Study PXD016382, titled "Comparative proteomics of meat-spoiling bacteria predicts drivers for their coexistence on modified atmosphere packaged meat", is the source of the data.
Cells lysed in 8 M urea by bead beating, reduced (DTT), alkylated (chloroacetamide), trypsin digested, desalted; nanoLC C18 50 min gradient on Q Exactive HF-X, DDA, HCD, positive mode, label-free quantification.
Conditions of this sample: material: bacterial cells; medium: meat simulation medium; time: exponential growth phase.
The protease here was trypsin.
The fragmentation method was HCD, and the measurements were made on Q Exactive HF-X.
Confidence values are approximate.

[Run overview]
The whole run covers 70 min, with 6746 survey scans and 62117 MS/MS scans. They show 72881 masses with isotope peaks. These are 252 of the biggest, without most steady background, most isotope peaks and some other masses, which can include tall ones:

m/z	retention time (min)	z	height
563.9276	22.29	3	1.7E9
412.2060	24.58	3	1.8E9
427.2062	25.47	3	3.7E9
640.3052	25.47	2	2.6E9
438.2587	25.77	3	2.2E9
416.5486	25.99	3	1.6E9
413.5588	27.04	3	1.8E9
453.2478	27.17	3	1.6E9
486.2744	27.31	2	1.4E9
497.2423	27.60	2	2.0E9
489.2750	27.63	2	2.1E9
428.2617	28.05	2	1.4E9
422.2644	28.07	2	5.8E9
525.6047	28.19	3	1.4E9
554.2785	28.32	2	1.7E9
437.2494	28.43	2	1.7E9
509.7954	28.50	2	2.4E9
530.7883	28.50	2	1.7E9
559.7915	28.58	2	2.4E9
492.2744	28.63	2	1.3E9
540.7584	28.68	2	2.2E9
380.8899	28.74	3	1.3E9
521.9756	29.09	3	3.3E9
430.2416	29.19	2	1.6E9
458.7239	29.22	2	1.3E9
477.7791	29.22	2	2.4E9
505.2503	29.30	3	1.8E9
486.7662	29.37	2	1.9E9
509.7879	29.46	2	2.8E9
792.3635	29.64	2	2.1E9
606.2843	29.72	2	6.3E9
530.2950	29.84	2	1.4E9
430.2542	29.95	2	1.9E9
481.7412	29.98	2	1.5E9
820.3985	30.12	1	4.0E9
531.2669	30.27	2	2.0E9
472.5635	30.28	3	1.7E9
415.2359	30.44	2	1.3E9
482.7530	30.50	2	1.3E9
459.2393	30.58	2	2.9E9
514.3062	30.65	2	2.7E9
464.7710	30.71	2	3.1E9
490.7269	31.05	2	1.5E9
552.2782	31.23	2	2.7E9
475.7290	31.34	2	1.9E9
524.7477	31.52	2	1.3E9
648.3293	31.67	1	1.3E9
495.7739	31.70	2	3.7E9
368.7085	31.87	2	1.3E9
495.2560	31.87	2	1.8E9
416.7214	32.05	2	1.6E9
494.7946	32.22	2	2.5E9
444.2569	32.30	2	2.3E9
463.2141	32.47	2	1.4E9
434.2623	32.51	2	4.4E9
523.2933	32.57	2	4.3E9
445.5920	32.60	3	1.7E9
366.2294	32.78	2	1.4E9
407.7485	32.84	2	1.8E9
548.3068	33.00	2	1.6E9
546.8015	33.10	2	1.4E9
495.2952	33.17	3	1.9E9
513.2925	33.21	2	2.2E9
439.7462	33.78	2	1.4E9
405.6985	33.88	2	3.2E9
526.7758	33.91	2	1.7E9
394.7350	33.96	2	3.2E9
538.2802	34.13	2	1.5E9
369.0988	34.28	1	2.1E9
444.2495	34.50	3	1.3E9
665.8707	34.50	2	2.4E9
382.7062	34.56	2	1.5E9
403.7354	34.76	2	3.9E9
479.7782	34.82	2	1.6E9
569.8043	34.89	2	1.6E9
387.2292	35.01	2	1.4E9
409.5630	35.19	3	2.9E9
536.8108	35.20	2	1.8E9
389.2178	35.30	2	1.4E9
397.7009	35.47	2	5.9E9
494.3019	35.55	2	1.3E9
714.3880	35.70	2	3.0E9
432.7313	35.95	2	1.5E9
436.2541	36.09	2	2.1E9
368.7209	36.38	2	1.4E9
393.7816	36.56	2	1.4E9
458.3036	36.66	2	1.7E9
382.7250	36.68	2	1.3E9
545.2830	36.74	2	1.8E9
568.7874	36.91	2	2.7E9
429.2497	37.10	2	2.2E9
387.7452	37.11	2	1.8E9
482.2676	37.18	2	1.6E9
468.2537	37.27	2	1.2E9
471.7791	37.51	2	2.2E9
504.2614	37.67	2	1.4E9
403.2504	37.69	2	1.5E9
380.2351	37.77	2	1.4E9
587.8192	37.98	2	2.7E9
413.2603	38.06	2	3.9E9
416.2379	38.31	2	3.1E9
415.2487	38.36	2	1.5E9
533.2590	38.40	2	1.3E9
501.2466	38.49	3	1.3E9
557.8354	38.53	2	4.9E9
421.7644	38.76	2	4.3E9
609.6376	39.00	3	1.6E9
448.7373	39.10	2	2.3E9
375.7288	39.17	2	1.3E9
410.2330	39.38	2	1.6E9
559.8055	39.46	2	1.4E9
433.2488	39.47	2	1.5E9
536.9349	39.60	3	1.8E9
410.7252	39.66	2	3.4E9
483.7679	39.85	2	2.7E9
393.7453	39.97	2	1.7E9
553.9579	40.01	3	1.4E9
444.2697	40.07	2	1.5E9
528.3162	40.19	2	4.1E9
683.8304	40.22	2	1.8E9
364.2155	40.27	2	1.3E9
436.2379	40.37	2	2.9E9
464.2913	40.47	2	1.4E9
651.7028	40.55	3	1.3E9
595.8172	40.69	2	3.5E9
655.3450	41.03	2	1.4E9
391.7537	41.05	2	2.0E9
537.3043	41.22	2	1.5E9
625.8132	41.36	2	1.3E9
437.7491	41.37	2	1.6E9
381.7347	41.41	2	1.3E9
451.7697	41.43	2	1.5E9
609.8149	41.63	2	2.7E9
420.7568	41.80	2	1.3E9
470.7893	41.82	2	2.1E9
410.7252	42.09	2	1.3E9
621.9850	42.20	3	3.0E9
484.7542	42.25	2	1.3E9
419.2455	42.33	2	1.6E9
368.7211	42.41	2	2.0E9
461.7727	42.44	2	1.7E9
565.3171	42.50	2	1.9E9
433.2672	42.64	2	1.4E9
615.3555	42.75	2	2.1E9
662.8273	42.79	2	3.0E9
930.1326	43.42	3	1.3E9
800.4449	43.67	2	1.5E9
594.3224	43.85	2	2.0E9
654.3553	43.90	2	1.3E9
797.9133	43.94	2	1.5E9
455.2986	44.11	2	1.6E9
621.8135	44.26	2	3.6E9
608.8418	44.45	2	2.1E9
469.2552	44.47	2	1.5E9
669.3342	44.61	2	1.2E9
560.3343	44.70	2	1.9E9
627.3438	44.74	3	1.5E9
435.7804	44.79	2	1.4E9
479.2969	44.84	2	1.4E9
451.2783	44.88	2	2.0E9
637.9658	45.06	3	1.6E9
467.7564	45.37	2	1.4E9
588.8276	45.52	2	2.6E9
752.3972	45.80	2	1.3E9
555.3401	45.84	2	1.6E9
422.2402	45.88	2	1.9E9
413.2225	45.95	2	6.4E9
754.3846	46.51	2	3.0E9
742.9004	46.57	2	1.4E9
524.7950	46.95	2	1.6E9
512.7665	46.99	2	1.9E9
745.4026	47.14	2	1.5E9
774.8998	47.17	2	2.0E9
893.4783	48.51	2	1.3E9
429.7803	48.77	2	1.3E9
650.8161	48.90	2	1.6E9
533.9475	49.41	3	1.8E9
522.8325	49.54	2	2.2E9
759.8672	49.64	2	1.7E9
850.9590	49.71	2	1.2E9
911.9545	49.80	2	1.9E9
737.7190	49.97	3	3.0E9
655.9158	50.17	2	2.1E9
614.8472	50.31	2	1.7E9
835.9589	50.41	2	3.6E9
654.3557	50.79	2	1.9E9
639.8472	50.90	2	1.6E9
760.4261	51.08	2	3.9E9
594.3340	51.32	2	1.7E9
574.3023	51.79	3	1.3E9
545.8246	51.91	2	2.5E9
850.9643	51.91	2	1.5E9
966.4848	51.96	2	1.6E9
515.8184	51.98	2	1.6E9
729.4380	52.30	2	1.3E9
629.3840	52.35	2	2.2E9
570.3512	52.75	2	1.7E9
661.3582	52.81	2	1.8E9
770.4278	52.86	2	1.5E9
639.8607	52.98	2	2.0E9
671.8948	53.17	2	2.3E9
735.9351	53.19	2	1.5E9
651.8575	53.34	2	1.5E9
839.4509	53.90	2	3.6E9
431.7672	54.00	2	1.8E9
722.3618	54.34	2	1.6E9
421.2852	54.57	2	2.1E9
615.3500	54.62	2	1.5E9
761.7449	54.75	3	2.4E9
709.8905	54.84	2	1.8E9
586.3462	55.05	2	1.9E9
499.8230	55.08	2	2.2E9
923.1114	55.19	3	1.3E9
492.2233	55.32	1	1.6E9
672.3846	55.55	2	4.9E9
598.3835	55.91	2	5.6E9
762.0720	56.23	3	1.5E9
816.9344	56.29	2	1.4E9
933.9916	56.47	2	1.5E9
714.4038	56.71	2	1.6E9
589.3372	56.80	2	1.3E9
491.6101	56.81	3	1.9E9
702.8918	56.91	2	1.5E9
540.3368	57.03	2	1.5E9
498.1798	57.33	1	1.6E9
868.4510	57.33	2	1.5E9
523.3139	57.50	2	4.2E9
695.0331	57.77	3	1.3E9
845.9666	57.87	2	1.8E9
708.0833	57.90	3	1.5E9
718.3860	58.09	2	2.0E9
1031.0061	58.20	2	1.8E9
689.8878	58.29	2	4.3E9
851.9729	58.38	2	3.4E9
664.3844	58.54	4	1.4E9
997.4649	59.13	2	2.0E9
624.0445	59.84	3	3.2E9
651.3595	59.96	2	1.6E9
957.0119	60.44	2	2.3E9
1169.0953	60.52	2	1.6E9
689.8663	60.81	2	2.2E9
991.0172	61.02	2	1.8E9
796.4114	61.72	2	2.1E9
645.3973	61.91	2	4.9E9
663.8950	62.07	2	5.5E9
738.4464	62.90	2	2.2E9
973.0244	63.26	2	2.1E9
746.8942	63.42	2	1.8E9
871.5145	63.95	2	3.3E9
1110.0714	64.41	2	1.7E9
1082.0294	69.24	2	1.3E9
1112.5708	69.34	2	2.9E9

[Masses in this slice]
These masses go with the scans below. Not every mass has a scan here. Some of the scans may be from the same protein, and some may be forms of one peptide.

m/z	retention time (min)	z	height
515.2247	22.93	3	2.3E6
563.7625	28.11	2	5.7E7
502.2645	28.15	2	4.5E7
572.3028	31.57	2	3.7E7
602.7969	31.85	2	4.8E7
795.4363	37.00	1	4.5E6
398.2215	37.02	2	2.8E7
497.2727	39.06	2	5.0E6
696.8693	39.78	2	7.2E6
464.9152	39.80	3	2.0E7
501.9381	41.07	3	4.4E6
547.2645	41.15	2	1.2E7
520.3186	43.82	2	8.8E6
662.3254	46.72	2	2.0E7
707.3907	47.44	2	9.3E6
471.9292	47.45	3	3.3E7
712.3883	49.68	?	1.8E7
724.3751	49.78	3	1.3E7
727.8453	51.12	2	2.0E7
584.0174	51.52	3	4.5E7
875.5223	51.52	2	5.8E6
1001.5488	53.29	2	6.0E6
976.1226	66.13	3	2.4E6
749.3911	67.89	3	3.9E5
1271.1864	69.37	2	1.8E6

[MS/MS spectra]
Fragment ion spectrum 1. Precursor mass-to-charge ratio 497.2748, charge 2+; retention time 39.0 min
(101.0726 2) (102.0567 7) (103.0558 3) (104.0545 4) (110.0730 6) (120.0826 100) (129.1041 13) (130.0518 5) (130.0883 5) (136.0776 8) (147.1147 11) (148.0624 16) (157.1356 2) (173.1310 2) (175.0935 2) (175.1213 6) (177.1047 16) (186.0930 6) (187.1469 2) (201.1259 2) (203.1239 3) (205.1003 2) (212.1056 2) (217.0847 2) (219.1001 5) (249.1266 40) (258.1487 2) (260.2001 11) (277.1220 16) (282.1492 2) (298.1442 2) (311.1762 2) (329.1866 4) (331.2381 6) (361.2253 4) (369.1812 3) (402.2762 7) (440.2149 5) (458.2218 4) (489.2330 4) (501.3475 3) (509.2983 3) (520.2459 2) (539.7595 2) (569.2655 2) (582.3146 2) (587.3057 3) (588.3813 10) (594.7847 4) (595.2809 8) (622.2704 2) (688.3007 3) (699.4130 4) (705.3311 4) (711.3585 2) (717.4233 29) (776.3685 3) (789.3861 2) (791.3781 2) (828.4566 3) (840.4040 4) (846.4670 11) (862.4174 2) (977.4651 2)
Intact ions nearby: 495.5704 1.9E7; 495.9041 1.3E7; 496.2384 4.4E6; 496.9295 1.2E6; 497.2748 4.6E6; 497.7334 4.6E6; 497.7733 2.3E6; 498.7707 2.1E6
Assignment: FEESVAAIK [99%]
Assignments: imm. E = 102.0567, imm. F = 120.0826, y1-H2O = 129.1041, y1-NH3 = 130.0883, y1 = 147.1147, internal ES = 217.0847, a2 = 249.1266, internal SVA = 258.1487, y2 = 260.2001, b2 = 277.1220, internal SVAA = 329.1866, y3 = 331.2381, y4 = 402.2762, y5 = 501.3475, y6 = 588.3813, y7-H2O = 699.4130, y7 = 717.4233, y8-H2O = 828.4566, y8 = 846.4670

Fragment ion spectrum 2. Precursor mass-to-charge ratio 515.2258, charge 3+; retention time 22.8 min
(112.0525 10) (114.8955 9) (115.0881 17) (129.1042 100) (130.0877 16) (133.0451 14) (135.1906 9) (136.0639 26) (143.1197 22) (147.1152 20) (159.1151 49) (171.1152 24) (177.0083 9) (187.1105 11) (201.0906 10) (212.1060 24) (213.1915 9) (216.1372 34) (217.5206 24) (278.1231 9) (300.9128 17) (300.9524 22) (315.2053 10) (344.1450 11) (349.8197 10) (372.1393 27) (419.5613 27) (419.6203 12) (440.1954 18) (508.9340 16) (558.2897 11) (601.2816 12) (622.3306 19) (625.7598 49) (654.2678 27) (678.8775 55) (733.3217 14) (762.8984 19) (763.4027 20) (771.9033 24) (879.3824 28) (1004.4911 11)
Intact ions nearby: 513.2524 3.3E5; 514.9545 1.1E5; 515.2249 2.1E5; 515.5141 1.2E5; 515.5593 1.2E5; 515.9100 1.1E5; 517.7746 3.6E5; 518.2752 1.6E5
Assignment: unknown

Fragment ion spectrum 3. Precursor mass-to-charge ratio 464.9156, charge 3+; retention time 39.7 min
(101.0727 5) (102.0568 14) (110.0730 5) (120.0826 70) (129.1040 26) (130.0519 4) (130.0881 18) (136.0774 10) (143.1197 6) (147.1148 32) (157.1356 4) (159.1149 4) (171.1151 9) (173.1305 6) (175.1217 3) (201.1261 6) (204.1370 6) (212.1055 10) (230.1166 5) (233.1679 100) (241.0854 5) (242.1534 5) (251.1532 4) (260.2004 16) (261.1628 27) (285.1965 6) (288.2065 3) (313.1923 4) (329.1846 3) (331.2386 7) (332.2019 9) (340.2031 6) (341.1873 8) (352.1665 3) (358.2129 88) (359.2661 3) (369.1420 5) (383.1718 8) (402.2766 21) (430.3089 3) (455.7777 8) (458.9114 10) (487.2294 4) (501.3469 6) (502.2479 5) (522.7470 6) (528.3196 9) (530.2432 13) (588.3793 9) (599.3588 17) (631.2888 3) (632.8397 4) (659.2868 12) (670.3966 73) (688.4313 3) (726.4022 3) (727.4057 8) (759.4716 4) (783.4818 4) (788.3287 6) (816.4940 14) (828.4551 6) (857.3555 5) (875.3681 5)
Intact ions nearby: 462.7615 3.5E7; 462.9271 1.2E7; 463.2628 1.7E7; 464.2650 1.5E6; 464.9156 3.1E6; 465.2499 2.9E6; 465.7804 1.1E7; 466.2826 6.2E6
Against scan 1, this peptide measures about 399.19 Da heavier. Recurring here: scan 1's y1, y2, y3, y4, y5 and y6.
Assignment: QDRFEESVAAIK [99%]
Assignments: a1 = 101.0727, imm. E = 102.0568, imm. F = 120.0826, y1-H2O = 129.1040, y1-NH3 = 130.0881, y1 = 147.1148, internal VAA = 242.1534, y2 = 260.2004, internal SVAA = 329.1846, y3 = 331.2386, b3-NH3 = 383.1718, y4 = 402.2766, precursor-H2O 3+ = 458.9114, b8-H2O 2+ = 487.2294, y5 = 501.3469, b9-H2O 2+ = 522.7470, b4-NH3 = 530.2432, y6 = 588.3793, y11 2+ = 632.8397, b5-NH3 = 659.2868, b6-NH3 = 788.3287, y8-H2O = 828.4551, b7-NH3 = 875.3681
Probable second peptide in the scan: FIAAGIPNK [z=2] - b2 = 261.1628, b3 = 332.2019, y3 = 358.2129, y5 = 528.3196, y6 = 599.3588, b7 = 670.3966, y8 = 783.4818

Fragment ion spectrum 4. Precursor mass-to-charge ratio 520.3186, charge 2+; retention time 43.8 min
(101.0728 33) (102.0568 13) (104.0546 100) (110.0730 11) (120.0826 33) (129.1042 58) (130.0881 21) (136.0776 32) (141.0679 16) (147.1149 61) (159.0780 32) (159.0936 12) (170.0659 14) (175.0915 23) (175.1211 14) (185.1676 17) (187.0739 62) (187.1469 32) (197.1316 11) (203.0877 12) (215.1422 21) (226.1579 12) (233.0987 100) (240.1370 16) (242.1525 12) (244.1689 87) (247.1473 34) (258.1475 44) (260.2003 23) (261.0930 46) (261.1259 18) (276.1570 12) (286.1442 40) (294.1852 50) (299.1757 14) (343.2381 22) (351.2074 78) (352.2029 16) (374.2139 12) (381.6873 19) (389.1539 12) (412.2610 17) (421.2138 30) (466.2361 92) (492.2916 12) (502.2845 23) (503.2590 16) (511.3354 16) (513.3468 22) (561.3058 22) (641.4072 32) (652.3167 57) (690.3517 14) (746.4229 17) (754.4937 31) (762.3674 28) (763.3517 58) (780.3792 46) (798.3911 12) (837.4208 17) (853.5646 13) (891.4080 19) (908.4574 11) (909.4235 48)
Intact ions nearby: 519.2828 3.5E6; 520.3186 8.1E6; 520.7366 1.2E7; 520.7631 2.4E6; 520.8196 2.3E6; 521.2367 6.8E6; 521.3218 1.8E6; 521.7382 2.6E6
Assignment: GEVLQAVVPK [99%]
Assignments: imm. Q = 101.0728, imm. E = 102.0568, y1-H2O = 129.1042, y1-NH3 = 130.0881, y1 = 147.1149, a2 = 159.0780, b2 = 187.0739, y2-H2O = 226.1579, y2 = 244.1689, a3 = 258.1475, b3 = 286.1442, internal QAV = 299.1757, y3 = 343.2381, internal VLQA = 412.2610, y5 = 513.3468, y6 = 641.4072, y7 = 754.4937, y8 = 853.5646

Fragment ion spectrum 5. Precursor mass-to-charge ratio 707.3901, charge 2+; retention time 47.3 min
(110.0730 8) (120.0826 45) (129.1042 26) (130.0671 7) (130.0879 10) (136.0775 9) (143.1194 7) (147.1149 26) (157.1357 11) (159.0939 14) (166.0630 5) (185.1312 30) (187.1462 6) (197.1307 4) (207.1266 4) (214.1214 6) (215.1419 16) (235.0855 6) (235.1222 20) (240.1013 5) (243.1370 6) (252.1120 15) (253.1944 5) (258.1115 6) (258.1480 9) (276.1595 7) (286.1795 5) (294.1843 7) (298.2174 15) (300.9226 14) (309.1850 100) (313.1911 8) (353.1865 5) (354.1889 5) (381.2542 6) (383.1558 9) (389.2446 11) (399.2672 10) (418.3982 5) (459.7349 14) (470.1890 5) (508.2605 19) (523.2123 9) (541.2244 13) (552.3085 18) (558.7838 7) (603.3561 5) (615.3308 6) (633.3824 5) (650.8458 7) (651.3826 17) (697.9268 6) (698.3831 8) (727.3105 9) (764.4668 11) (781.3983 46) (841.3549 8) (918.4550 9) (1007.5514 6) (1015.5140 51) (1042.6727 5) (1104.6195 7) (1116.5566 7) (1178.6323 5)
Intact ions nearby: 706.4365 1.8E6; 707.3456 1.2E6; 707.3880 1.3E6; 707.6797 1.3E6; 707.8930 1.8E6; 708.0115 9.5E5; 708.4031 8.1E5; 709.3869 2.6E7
Assignment: LALTPHPEGGFFK [99%]
Assignments: imm. H = 110.0730, imm. F = 120.0826, y1-H2O = 129.1042, y1-NH3 = 130.0879, y1 = 147.1149, a2 = 157.1357, b2 = 185.1312, internal LT-CO = 187.1462, internal LT-H2O = 197.1307, internal PH-CO = 207.1266, internal LT = 215.1419, internal PH = 235.1222, internal ALT = 286.1795, y2 = 294.1843, b3 = 298.2174, b4-H2O = 381.2542, b4 = 399.2672, y8 2+ = 459.7349, y9 2+ = 508.2605, y10 2+ = 558.7838, y11 2+ = 615.3308, b6 = 633.3824, y12 2+ = 650.8458, precursor-H2O 2+ = 698.3831, y7 = 781.3983, y8 = 918.4550, y9 = 1015.5140, y10 = 1116.5566
Probable second peptide in the scan: NHMSAWNTGNNEIVYLEK [z=3] - b2 = 252.1120, y2 = 276.1595, b3 = 383.1558, y3 = 389.2446, b4 = 470.1890, b5 = 541.2244, y4 = 552.3085, y5 = 651.3826, b6 = 727.3105, y6 = 764.4668, b7 = 841.3549, y8 = 1007.5514

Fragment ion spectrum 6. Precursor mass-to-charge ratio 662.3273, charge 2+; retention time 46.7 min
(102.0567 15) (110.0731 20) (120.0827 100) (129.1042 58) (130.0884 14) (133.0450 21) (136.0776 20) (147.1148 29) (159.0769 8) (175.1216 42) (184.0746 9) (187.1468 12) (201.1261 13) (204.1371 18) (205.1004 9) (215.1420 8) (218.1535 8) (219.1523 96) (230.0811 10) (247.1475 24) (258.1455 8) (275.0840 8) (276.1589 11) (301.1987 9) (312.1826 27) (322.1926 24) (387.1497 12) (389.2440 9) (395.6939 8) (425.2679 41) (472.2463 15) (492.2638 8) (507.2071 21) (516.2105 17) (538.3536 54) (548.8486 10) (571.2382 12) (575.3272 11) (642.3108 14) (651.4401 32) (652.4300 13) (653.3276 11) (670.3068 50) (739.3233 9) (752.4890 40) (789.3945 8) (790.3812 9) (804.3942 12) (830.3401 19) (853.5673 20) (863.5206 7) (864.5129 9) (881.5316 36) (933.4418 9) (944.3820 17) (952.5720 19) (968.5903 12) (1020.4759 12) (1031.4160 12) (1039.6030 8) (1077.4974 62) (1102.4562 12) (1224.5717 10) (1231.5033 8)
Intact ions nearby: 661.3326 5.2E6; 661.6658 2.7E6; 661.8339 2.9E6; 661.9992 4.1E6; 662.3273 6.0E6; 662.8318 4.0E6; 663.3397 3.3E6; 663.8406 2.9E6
Assignment: VFGSENDWIEK [90%]
Assignments: imm. E = 102.0567, imm. F = 120.0827, y1-H2O = 129.1042, y1-NH3 = 130.0884, y1 = 147.1148, a2 = 219.1523, b2 = 247.1475, y2-H2O = 258.1455, y2 = 276.1589, y3 = 389.2440, y4 = 575.3272, y6 = 804.3942, y7 = 933.4418, y8 = 1020.4759, y9 = 1077.4974, y10 = 1224.5717

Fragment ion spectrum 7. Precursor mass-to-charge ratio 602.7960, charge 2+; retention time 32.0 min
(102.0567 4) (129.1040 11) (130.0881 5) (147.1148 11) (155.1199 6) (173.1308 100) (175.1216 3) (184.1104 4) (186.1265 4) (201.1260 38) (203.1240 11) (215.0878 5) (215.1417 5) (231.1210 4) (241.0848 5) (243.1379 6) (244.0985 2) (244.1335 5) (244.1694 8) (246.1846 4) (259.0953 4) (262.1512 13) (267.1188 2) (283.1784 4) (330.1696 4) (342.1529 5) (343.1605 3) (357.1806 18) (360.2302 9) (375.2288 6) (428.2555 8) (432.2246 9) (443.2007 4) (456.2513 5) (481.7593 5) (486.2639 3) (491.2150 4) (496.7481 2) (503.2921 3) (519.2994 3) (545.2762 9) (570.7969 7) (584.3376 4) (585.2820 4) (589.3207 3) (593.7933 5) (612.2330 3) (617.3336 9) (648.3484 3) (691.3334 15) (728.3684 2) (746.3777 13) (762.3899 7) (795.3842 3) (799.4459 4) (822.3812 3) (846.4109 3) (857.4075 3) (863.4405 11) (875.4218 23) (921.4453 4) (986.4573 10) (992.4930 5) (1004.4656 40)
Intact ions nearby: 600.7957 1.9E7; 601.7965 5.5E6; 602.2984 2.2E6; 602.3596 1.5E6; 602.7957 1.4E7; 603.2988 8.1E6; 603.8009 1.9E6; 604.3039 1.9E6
Assignment: SLEEENQLDK [99%]
Assignments: imm. E = 102.0567, y1-H2O = 129.1040, y1-NH3 = 130.0881, y1 = 147.1148, a2 = 173.1308, b2 = 201.1260, internal LE-CO = 215.1417, internal EE-H2O = 241.0848, internal LE = 243.1379, y2-H2O = 244.1335, internal EE = 259.0953, b3 = 330.1696, internal QLD = 357.1806, y3 = 375.2288, y4-NH3 = 486.2639, y4 = 503.2921, precursor-H2O 2+ = 593.7933, y5 = 617.3336, y6-H2O = 728.3684, y6 = 746.3777, y7-H2O = 857.4075, y7 = 875.4218, y8-H2O = 986.4573, y8 = 1004.4656

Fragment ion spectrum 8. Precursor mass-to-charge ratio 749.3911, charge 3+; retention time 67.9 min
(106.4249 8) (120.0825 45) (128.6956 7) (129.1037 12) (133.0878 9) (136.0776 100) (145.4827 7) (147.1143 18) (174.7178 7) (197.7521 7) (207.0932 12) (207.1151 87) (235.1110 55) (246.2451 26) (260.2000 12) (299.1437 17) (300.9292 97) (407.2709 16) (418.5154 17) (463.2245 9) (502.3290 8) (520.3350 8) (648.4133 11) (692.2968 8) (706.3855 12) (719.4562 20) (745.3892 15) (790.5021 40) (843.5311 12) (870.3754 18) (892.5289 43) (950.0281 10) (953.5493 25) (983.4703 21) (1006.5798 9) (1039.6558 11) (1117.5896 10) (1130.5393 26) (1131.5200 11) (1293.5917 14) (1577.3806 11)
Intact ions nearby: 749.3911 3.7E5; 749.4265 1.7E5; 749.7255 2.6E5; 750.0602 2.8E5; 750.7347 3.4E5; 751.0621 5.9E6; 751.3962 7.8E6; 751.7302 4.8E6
Assignment: VDQFNHELFYYAAQIFLK [99%]
Assignments: imm. F = 120.0825, y1-H2O = 129.1037, imm. Y = 136.0776, y1 = 147.1143, y2 = 260.2000, y3 = 407.2709, y5 = 648.4133, y6 = 719.4562, y7 = 790.5021, b7 = 870.3754, y8 = 953.5493, b8 = 983.4703, b9 = 1130.5393, b10 = 1293.5917

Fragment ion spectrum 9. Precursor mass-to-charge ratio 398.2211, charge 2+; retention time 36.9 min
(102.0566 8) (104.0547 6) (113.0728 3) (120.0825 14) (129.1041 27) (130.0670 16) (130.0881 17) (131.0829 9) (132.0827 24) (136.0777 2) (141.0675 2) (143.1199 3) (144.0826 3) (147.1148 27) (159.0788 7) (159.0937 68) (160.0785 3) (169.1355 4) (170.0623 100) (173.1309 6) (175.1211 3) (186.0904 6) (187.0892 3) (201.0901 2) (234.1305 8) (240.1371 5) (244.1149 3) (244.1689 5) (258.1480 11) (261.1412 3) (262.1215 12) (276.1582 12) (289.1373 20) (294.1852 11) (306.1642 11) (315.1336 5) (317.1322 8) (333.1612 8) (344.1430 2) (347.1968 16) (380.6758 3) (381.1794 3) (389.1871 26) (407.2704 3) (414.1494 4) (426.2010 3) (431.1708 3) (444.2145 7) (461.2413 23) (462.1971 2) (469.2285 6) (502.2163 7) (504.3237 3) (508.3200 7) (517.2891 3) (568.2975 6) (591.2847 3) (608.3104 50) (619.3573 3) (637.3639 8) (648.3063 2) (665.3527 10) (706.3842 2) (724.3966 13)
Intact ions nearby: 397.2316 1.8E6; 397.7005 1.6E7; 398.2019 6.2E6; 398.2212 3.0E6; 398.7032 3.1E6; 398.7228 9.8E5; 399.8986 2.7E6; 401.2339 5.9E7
Assignment: ASETLFK [99%]
Assignments: imm. E = 102.0566, imm. F = 120.0825, y1-H2O = 129.1041, y1-NH3 = 130.0881, a2 = 131.0829, b2-H2O = 141.0675, y1 = 147.1148, b2 = 159.0788, y2 = 294.1852, y3 = 407.2704, y4 = 508.3200, y5-H2O = 619.3573, y5 = 637.3639, y6-H2O = 706.3842, y6 = 724.3966

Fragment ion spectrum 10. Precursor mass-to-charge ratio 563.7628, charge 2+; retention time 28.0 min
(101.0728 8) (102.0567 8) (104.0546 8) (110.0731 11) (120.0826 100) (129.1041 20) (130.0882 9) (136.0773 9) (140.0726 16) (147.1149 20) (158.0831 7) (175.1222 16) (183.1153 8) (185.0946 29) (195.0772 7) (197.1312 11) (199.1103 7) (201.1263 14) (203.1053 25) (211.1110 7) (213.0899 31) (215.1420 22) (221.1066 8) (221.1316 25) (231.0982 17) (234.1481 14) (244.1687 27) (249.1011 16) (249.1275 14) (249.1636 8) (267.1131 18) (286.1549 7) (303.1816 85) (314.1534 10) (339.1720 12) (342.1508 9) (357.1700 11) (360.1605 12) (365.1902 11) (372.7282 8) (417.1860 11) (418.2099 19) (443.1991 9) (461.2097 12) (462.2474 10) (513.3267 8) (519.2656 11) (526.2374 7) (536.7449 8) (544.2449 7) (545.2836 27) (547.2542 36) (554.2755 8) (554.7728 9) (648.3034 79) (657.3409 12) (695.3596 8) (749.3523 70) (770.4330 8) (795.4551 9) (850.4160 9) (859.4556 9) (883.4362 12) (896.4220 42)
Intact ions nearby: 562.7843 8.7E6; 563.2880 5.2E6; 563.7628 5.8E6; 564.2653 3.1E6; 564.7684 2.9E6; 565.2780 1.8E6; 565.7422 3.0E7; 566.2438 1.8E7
Assignment: ETFTTEDQR [99%]
Assignments: imm. Q = 101.0728, a1 = 102.0567, imm. F = 120.0826, y1 = 175.1222, a2 = 203.1053, b2-H2O = 213.0899, internal TF-CO = 221.1316, b2 = 231.0982, internal TF = 249.1275, y2-NH3 = 286.1549, y2 = 303.1816, b3-H2O = 360.1605, y3 = 418.2099, b4-H2O = 461.2097, y4 = 547.2542, y5 = 648.3034, y6 = 749.3523, y7 = 896.4220

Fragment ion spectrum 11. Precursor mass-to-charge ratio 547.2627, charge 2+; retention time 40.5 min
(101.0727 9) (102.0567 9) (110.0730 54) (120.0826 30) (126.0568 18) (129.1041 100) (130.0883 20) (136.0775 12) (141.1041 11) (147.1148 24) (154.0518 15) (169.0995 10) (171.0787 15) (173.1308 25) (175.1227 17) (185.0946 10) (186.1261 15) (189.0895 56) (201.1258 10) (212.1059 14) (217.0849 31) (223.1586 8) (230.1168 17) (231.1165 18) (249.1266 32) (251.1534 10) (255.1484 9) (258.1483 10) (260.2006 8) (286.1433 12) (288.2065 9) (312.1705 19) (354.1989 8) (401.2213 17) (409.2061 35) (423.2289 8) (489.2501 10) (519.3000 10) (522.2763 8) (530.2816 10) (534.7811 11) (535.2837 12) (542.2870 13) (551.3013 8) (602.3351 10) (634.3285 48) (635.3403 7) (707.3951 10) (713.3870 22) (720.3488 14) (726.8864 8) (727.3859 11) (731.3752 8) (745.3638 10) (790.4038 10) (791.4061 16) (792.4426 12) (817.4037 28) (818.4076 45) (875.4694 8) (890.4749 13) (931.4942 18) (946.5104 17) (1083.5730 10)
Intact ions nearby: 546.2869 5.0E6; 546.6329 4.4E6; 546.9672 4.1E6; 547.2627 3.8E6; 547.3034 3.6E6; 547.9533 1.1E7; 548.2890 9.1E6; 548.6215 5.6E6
Assignment: EFPTDDELK [98%]
Assignments: a1 = 102.0567, imm. F = 120.0826, y1-H2O = 129.1041, y1-NH3 = 130.0883, y1 = 147.1148, a2 = 249.1266, y2 = 260.2006, y7 2+ = 409.2061, y6 = 720.3488, y7 = 817.4037
Probable second peptide in the scan: GKDGLVHISELANER [z=3] - y1 = 175.1227, b2 = 186.1261, y4 = 489.2501, y5 = 602.3351, b7 = 707.3951, y6 = 731.3752, y7 = 818.4076, y8 = 931.4942

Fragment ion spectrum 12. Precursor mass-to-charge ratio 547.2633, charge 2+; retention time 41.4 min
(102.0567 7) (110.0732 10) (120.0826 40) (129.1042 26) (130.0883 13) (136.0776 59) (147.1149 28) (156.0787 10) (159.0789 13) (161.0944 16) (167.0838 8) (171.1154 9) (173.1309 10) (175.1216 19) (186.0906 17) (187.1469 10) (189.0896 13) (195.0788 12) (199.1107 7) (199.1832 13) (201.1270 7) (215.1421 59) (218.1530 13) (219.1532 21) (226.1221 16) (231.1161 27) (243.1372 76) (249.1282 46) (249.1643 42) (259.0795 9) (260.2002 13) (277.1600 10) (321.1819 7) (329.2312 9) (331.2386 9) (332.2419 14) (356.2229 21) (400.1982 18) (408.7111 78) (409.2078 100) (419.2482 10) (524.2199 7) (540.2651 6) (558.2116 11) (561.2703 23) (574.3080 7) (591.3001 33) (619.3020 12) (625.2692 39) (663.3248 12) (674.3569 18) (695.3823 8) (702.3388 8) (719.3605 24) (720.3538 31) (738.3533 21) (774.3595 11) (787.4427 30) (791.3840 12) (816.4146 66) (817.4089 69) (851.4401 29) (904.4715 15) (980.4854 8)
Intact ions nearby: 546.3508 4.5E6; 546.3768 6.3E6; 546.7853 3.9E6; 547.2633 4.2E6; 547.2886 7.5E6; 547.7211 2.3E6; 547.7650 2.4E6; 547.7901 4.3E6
Same precursor as scan 11. Recurring here: scan 11's y1, y2, y6, y7 and y7 2+.
Assignment: EFPTDDELK [99%]
Assignments: a1 = 102.0567, imm. F = 120.0826, y1-H2O = 129.1042, y1-NH3 = 130.0883, y1 = 147.1149, a2 = 249.1282, y2 = 260.2002, y7-H2O 2+ = 400.1982, y7 2+ = 409.2078, internal PTDDE = 558.2116, y5 = 619.3020, y6-H2O = 702.3388, y6 = 720.3538, y7 = 817.4089
Probable second peptide in the scan: IYPQGDMLR [z=2] - y1 = 175.1216, b2 = 277.1600, y3 = 419.2482, y5 = 591.3001, y6 = 719.3605, y7 = 816.4146

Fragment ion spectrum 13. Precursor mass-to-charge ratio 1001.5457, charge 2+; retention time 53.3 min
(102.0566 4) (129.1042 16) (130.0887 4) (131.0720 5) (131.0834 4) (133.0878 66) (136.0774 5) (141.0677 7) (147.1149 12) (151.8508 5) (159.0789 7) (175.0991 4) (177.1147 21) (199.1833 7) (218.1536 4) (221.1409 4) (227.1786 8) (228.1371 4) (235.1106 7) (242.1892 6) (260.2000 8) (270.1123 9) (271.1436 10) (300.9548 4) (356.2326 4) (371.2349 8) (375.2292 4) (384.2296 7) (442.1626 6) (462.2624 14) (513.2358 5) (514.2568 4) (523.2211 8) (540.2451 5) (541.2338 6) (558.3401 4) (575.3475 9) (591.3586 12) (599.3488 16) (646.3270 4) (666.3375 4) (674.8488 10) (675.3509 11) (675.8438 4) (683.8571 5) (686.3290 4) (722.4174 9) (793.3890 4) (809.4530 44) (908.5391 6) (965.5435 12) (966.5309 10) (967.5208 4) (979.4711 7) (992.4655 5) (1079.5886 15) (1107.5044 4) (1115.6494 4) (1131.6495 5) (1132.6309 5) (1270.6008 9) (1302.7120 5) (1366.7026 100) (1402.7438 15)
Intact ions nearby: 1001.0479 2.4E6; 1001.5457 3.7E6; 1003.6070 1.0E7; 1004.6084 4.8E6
Assignment: LKELDPSYTSLYPYLAK at M+1 [70%]
Assignments: imm. E = 102.0566, y1-H2O = 129.1042, y1-NH3 = 130.0887, imm. Y = 136.0774, y1 = 147.1149, y2 = 218.1536, b2 = 242.1892, b3 = 371.2349, y5 = 591.3586, b5 = 599.3488, y12 = 1402.7438

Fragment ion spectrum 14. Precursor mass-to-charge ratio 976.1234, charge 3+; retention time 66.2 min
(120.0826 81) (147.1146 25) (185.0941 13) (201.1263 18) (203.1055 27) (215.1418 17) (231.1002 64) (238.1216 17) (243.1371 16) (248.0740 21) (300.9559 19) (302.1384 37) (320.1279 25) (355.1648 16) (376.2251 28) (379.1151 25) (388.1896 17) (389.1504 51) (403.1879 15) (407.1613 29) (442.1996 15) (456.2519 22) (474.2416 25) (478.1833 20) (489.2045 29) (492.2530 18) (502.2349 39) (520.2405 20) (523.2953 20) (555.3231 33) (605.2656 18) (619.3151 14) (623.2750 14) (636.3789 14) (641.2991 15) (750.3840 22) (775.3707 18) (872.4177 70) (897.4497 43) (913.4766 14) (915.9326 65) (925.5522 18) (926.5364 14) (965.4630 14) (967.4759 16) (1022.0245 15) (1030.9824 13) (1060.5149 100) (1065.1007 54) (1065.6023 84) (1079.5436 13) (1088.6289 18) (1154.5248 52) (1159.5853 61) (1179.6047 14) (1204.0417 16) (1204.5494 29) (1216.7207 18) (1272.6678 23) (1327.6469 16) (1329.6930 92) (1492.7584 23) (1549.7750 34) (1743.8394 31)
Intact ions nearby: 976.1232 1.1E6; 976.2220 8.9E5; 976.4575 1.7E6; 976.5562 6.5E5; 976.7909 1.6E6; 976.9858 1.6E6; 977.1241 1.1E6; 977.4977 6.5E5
Assignment: DGFSLVSC(cam)MVSPGFDYHDFELFTQK [99%]
Assignments: imm. F = 120.0826, y1 = 147.1146, b3 = 320.1279, y3 = 376.2251, internal SC(cam)M = 379.1151, b4-H2O = 389.1504, b4 = 407.1613, internal VSC(cam)M = 478.1833, a5 = 492.2530, b5-H2O = 502.2349, b5 = 520.2405, y4 = 523.2953, b6 = 619.3151, y5 = 636.3789, y14 2+ = 872.4177, y15 2+ = 915.9326, y16 2+ = 965.4630, y17 2+ = 1030.9824, y19 2+ = 1154.5248, y20 2+ = 1204.0417, y20 2+ iso1 = 1204.5494, y10 = 1327.6469, y14 = 1743.8394
Probable second peptide in the scan: TEATGYGLVYFTEEMLK [z=2] - b2 = 231.1002, b3 = 302.1384, b4 = 403.1879, b6 = 623.2750, y6 = 750.3840, y7 = 897.4497, y8 = 1060.5149, y9 = 1159.5853, y10 = 1272.6678, y11 = 1329.6930, y12 = 1492.7584, y13 = 1549.7750

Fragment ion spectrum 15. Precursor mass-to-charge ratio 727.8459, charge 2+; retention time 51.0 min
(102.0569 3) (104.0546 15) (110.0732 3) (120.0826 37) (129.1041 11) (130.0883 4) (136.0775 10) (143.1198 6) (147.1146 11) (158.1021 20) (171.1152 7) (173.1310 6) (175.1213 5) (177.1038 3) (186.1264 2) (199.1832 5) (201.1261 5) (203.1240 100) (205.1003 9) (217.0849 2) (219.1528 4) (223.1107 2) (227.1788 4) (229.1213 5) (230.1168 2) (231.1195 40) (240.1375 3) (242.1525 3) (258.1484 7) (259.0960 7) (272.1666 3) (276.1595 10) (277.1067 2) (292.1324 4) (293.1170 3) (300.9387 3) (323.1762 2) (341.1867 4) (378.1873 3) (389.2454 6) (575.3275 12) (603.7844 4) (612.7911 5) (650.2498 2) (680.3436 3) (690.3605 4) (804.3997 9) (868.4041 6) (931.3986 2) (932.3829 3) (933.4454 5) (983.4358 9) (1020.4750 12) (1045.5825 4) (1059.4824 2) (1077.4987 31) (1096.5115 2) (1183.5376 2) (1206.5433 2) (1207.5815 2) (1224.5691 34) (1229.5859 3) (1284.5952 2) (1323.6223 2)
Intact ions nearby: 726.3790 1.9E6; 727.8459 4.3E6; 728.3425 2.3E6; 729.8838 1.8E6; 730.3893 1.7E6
Relative to scan 6, this peptide measures about 131.04 Da heavier. The peaks in common include scan 6's y2, y3, y4, y6, y7, y8, y9 and y10. Moved by the same mass: scan 6's b2 to 378.1873 (b3 here).
Assignment: MVFGSENDWIEK [99%]
Assignments: imm. E = 102.0569, imm. M = 104.0546, imm. F = 120.0826, y1-H2O = 129.1041, y1-NH3 = 130.0883, y1 = 147.1146, internal FG-CO = 177.1038, a2 = 203.1240, internal FG = 205.1003, internal SE = 217.0849, b2 = 231.1195, y2-H2O = 258.1484, y2 = 276.1595, internal FGS = 292.1324, b3 = 378.1873, y3 = 389.2454, y4 = 575.3275, y10-H2O 2+ = 603.7844, y10 2+ = 612.7911, y5 = 690.3605, y6 = 804.3997, y7 = 933.4454, y8 = 1020.4750, y9-H2O = 1059.4824, y9 = 1077.4987, y10 = 1224.5691

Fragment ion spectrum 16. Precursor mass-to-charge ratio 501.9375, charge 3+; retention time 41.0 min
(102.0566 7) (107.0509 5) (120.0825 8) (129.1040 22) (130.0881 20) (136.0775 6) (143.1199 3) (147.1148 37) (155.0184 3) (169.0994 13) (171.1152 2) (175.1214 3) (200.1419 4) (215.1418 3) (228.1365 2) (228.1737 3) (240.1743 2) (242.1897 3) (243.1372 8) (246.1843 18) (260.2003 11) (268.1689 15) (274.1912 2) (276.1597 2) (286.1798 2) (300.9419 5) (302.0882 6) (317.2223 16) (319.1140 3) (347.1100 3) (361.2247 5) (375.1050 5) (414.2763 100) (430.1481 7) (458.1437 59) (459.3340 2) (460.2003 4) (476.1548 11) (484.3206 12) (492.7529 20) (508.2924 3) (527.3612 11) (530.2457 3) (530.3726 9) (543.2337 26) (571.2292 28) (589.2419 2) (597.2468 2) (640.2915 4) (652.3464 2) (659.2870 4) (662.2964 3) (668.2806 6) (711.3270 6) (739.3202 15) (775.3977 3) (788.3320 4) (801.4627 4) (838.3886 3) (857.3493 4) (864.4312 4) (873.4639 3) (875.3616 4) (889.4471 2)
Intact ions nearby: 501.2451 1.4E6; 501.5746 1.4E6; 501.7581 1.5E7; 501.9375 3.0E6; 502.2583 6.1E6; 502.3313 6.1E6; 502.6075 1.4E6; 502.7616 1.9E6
Assignment: (pyro)-QDRFEESVAAIKK [95%]
Assignments: imm. E = 102.0566, imm. F = 120.0825, y1-H2O = 129.1040, y1-NH3 = 130.0881, y1 = 147.1148, y4 = 459.3340, b4 = 530.2457, y5 = 530.3726, b5 = 659.2870, b6 = 788.3320, b7-H2O = 857.3493, b7 = 875.3616

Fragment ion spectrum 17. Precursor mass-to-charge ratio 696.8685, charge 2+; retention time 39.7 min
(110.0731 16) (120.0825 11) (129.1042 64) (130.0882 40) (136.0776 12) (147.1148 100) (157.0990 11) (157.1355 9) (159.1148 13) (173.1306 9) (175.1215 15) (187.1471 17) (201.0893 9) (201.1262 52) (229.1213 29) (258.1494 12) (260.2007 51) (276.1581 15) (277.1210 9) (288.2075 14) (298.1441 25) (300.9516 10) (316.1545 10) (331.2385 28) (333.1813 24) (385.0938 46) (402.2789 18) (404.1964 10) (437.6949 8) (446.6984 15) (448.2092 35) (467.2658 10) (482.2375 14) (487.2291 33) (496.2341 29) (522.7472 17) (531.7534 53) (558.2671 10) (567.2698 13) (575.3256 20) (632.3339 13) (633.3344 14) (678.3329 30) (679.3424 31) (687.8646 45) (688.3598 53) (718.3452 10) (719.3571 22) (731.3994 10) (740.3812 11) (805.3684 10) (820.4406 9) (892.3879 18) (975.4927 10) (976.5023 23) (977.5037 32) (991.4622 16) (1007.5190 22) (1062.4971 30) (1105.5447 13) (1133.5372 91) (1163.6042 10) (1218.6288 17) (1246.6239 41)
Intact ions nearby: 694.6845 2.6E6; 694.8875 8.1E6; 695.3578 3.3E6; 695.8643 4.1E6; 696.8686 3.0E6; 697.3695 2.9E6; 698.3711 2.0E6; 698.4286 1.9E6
Same neutral mass as scan 3, at another charge and at about the same time. The peaks in common include scan 3's y1, y2, y3 and y4.
Assignment: QDRFEESVAAIK [99%]
Assignments: imm. F = 120.0825, y1-H2O = 129.1042, y1-NH3 = 130.0882, y1 = 147.1148, internal SVA = 258.1494, y2 = 260.2007, internal FE = 277.1210, internal ESV-H2O = 298.1441, internal ESV = 316.1545, y3 = 331.2385, y4 = 402.2789, b7-H2O 2+ = 437.6949, b7 2+ = 446.6984, b8-H2O 2+ = 487.2291, b8 2+ = 496.2341, b9-H2O 2+ = 522.7472, b9 2+ = 531.7534, b10-H2O 2+ = 558.2671, b10 2+ = 567.2698, y10 2+ = 575.3256, precursor-H2O 2+ = 687.8646, precursor-NH3 2+ = 688.3598, b7 = 892.3879, b8 = 991.4622, b9 = 1062.4971, a10 = 1105.5447, b10 = 1133.5372, a11 = 1218.6288, b11 = 1246.6239

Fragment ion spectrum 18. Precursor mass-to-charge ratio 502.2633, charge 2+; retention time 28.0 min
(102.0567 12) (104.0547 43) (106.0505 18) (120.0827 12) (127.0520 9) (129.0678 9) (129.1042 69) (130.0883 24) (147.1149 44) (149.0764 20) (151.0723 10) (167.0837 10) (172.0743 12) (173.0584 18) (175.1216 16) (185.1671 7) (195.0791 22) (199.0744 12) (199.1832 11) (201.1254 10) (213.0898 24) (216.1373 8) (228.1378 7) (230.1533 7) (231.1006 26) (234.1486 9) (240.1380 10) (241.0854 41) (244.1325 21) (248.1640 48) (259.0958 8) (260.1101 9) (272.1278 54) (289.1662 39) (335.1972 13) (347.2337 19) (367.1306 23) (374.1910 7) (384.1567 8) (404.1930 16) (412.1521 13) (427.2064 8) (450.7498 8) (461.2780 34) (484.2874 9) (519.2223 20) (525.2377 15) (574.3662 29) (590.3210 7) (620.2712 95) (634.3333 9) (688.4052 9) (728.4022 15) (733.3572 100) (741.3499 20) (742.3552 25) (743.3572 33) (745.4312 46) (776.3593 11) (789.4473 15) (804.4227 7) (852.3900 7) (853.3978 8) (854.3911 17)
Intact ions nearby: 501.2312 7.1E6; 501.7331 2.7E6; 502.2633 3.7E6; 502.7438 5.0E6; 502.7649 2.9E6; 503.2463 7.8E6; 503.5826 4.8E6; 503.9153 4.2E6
Assignment: EEGNLNVTK [99%]
Assignments: a1 = 102.0567, y1-H2O = 129.1042, y1-NH3 = 130.0883, y1 = 147.1149, y2-H2O = 230.1533, a2 = 231.1006, b2-H2O = 241.0854, y2 = 248.1640, b2 = 259.0958, y3 = 347.2337, b4-H2O = 412.1521, y4 = 461.2780, b5-H2O = 525.2377, y5 = 574.3662, y6 = 688.4052, y7-NH3 = 728.4022, y7 = 745.4312

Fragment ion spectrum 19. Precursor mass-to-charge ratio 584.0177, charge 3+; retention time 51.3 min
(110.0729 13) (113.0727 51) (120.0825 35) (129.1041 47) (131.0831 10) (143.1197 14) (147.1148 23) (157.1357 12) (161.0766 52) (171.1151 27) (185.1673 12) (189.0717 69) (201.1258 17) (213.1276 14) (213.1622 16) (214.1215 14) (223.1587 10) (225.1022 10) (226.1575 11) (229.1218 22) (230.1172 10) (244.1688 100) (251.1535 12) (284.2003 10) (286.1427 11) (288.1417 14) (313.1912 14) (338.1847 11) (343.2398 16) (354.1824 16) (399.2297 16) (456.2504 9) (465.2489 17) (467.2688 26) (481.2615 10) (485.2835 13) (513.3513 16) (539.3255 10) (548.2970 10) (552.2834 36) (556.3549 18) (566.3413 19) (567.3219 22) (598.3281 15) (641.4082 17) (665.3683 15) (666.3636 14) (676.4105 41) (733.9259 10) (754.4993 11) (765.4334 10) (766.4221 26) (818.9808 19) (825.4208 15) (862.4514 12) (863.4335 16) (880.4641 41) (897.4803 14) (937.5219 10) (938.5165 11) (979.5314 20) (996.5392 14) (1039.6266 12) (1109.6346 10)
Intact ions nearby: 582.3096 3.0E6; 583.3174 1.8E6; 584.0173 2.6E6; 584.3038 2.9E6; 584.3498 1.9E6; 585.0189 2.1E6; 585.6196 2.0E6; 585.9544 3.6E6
Against scan 4, this peptide measures about 710.41 Da heavier. Recurring here: that scan's y1, y2, y3, y5, y6 and y7. Shifted by that mass: scan 4's b2 to 897.4803 (b9 here).
Assignment: LGLDPSKGEVLQAVVPK [99%]
Assignments: y1-H2O = 129.1041, a2 = 143.1197, y1 = 147.1148, b2 = 171.1151, y2-H2O = 226.1575, y2 = 244.1688, b3 = 284.2003, internal GLD = 286.1427, internal PSK = 313.1912, y3 = 343.2398, b4 = 399.2297, y5 = 513.3513, internal PSKGEV = 598.3281, y6 = 641.4082, y13 2+ = 676.4105, y14 2+ = 733.9259, y7 = 754.4993, y16 2+ = 818.9808, b9 = 897.4803, b10-NH3 = 979.5314, y10 = 1039.6266, b11 = 1109.6346

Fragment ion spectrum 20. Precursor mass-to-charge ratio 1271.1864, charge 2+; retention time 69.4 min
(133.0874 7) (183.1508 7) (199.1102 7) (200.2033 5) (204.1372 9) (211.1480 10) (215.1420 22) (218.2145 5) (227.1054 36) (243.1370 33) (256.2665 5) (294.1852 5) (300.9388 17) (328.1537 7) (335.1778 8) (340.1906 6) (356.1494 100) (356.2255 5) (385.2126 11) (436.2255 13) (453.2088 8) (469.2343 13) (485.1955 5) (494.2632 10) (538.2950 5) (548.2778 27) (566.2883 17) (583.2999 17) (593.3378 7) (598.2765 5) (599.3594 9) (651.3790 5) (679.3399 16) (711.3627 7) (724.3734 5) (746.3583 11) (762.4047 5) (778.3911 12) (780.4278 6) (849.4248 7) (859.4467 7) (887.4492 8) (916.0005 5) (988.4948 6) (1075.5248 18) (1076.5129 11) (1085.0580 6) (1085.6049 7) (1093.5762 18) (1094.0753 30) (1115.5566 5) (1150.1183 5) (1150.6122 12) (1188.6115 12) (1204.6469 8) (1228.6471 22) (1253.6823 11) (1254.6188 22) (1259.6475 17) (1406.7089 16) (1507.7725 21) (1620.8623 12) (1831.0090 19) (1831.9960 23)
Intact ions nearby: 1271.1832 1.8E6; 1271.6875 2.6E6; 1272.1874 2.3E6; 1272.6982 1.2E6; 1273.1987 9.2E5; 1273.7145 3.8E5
Assignment: EILPEEPILTFALSELYFTMGK [99%]
Assignments: y2 = 204.1372, a2 = 215.1420, b2 = 243.1370, y3 = 335.1778, internal LPE = 340.1906, internal PEE = 356.1494, b3 = 356.2255, y4 = 436.2255, internal LPEE = 469.2343, internal PEEPI = 566.2883, y5 = 583.2999, b6 = 711.3627, y6 = 746.3583, y7 = 859.4467, y16 2+ = 916.0005, y8 = 988.4948, y9 = 1075.5248, y19-NH3 2+ = 1085.0580, y19 2+ = 1093.5762, y19 2+ iso1 = 1094.0753, y20 2+ = 1150.1183, y20 2+ iso1 = 1150.6122, y10 = 1188.6115, y11 = 1259.6475, y12 = 1406.7089, y13 = 1507.7725, y14 = 1620.8623, y16 = 1831.0090

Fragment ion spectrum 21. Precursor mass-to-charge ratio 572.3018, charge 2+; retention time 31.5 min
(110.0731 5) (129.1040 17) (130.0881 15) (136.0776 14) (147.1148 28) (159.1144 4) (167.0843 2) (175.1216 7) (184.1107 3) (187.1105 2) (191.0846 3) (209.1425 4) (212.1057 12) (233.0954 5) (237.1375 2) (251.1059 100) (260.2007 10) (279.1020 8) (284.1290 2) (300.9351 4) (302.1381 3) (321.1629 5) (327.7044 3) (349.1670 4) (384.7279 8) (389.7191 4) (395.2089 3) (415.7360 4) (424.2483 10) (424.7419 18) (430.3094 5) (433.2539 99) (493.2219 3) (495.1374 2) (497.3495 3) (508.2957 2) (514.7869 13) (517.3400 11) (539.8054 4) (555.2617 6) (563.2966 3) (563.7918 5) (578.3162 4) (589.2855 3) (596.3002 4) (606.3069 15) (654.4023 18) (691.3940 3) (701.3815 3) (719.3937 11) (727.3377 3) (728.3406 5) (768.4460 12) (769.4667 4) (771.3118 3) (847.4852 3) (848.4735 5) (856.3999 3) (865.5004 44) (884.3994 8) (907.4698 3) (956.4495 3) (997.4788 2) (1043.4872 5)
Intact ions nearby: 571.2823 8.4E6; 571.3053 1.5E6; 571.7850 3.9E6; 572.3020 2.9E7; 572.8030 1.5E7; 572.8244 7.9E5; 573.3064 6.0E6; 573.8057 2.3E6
Assignment: DYPNHSGIIK [99%]
Assignments: imm. H = 110.0731, y1-H2O = 129.1040, y1-NH3 = 130.0881, imm. Y = 136.0776, y1 = 147.1148, internal PN-CO = 184.1107, internal PN = 212.1057, a2 = 251.1059, y2 = 260.2007, b2 = 279.1020, y6 2+ = 327.7044, internal PNH = 349.1670, y7 2+ = 384.7279, internal HSGI = 395.2089, y8-H2O 2+ = 424.2483, y8-NH3 2+ = 424.7419, y4 = 430.3094, y8 2+ = 433.2539, internal PNHSG = 493.2219, y9 2+ = 514.7869, y5 = 517.3400, precursor-H2O 2+ = 563.2966, precursor-NH3 2+ = 563.7918, internal PNHSGI = 606.3069, y6 = 654.4023, y7 = 768.4460, b7 = 771.3118, y8-H2O = 847.4852, y8-NH3 = 848.4735, y8 = 865.5004, b8 = 884.3994, b9 = 997.4788

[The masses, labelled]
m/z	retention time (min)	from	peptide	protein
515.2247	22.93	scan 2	not assigned	-
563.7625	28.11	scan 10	ETFTTEDQR	a variant or close relative of Cupin domain-containing protein (A0AAW8R666)
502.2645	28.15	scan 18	EEGNLNVTK	Tetratricopeptide repeat protein (A0A5F0MC66)
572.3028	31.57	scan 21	DYPNHSGIIK	Cupin domain-containing protein (A0AAW8R666)
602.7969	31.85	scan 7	SLEEENQLDK	Tetratricopeptide repeat protein (A0A5F0MC66)
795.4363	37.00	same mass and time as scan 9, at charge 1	ASETLFK	Tetratricopeptide repeat protein (A0A5F0MC66)
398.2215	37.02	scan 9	ASETLFK	Tetratricopeptide repeat protein (A0A5F0MC66)
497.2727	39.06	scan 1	FEESVAAIK	Tetratricopeptide repeat protein (A0A5F0MC66)
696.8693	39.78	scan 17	QDRFEESVAAIK	Tetratricopeptide repeat protein (A0A5F0MC66)
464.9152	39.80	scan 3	QDRFEESVAAIK	Tetratricopeptide repeat protein (A0A5F0MC66)
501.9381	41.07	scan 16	(pyro)-QDRFEESVAAIKK	Tetratricopeptide repeat protein (A0A5F0MC66)
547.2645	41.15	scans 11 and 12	EFPTDDELK	Tetratricopeptide repeat protein (A0A5F0MC66)
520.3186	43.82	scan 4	GEVLQAVVPK	Cupin domain-containing protein (A0AAW8R666)
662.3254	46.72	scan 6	VFGSENDWIEK	Cupin domain-containing protein (A0AAW8R666)
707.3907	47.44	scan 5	LALTPHPEGGFFK	Cupin domain-containing protein (A0AAW8R666)
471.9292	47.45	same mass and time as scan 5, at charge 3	LALTPHPEGGFFK	Cupin domain-containing protein (A0AAW8R666)
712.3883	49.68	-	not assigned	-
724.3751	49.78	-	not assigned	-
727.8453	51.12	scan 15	MVFGSENDWIEK	Cupin domain-containing protein (A0AAW8R666)
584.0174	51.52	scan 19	LGLDPSKGEVLQAVVPK	Cupin domain-containing protein (A0AAW8R666)
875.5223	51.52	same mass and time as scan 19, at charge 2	LGLDPSKGEVLQAVVPK	Cupin domain-containing protein (A0AAW8R666)
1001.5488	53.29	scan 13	LKELDPSYTSLYPYLAK at M+1 (uncertain)	Tetratricopeptide repeat protein (A0A5F0MC66), if the peptide is right
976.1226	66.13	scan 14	DGFSLVSC(cam)MVSPGFDYHDFELFTQK	Cupin domain-containing protein (A0AAW8R666)
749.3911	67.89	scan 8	VDQFNHELFYYAAQIFLK	Tetratricopeptide repeat protein (A0A5F0MC66)
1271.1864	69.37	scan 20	EILPEEPILTFALSELYFTMGK	Tetratricopeptide repeat protein (A0A5F0MC66)

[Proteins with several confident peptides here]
- Scans 1, 3, 7, 8, 9, 11, 12, 16, 17, 18 and 20: 9 peptides of Tetratricopeptide repeat protein (CKN69_10445, A0A5F0MC66). These scans cover residues 61-69, 128-149, 223-229, 247-256, 267-284, 319-331 and 386-394 of its 421 residues. Scan 13 may belong here too.
- Scans 4, 5, 6, 10, 14, 15, 19 and 21: 8 peptides of Cupin domain-containing protein (MX635_01885, A0AAW8R666) or of its close relatives.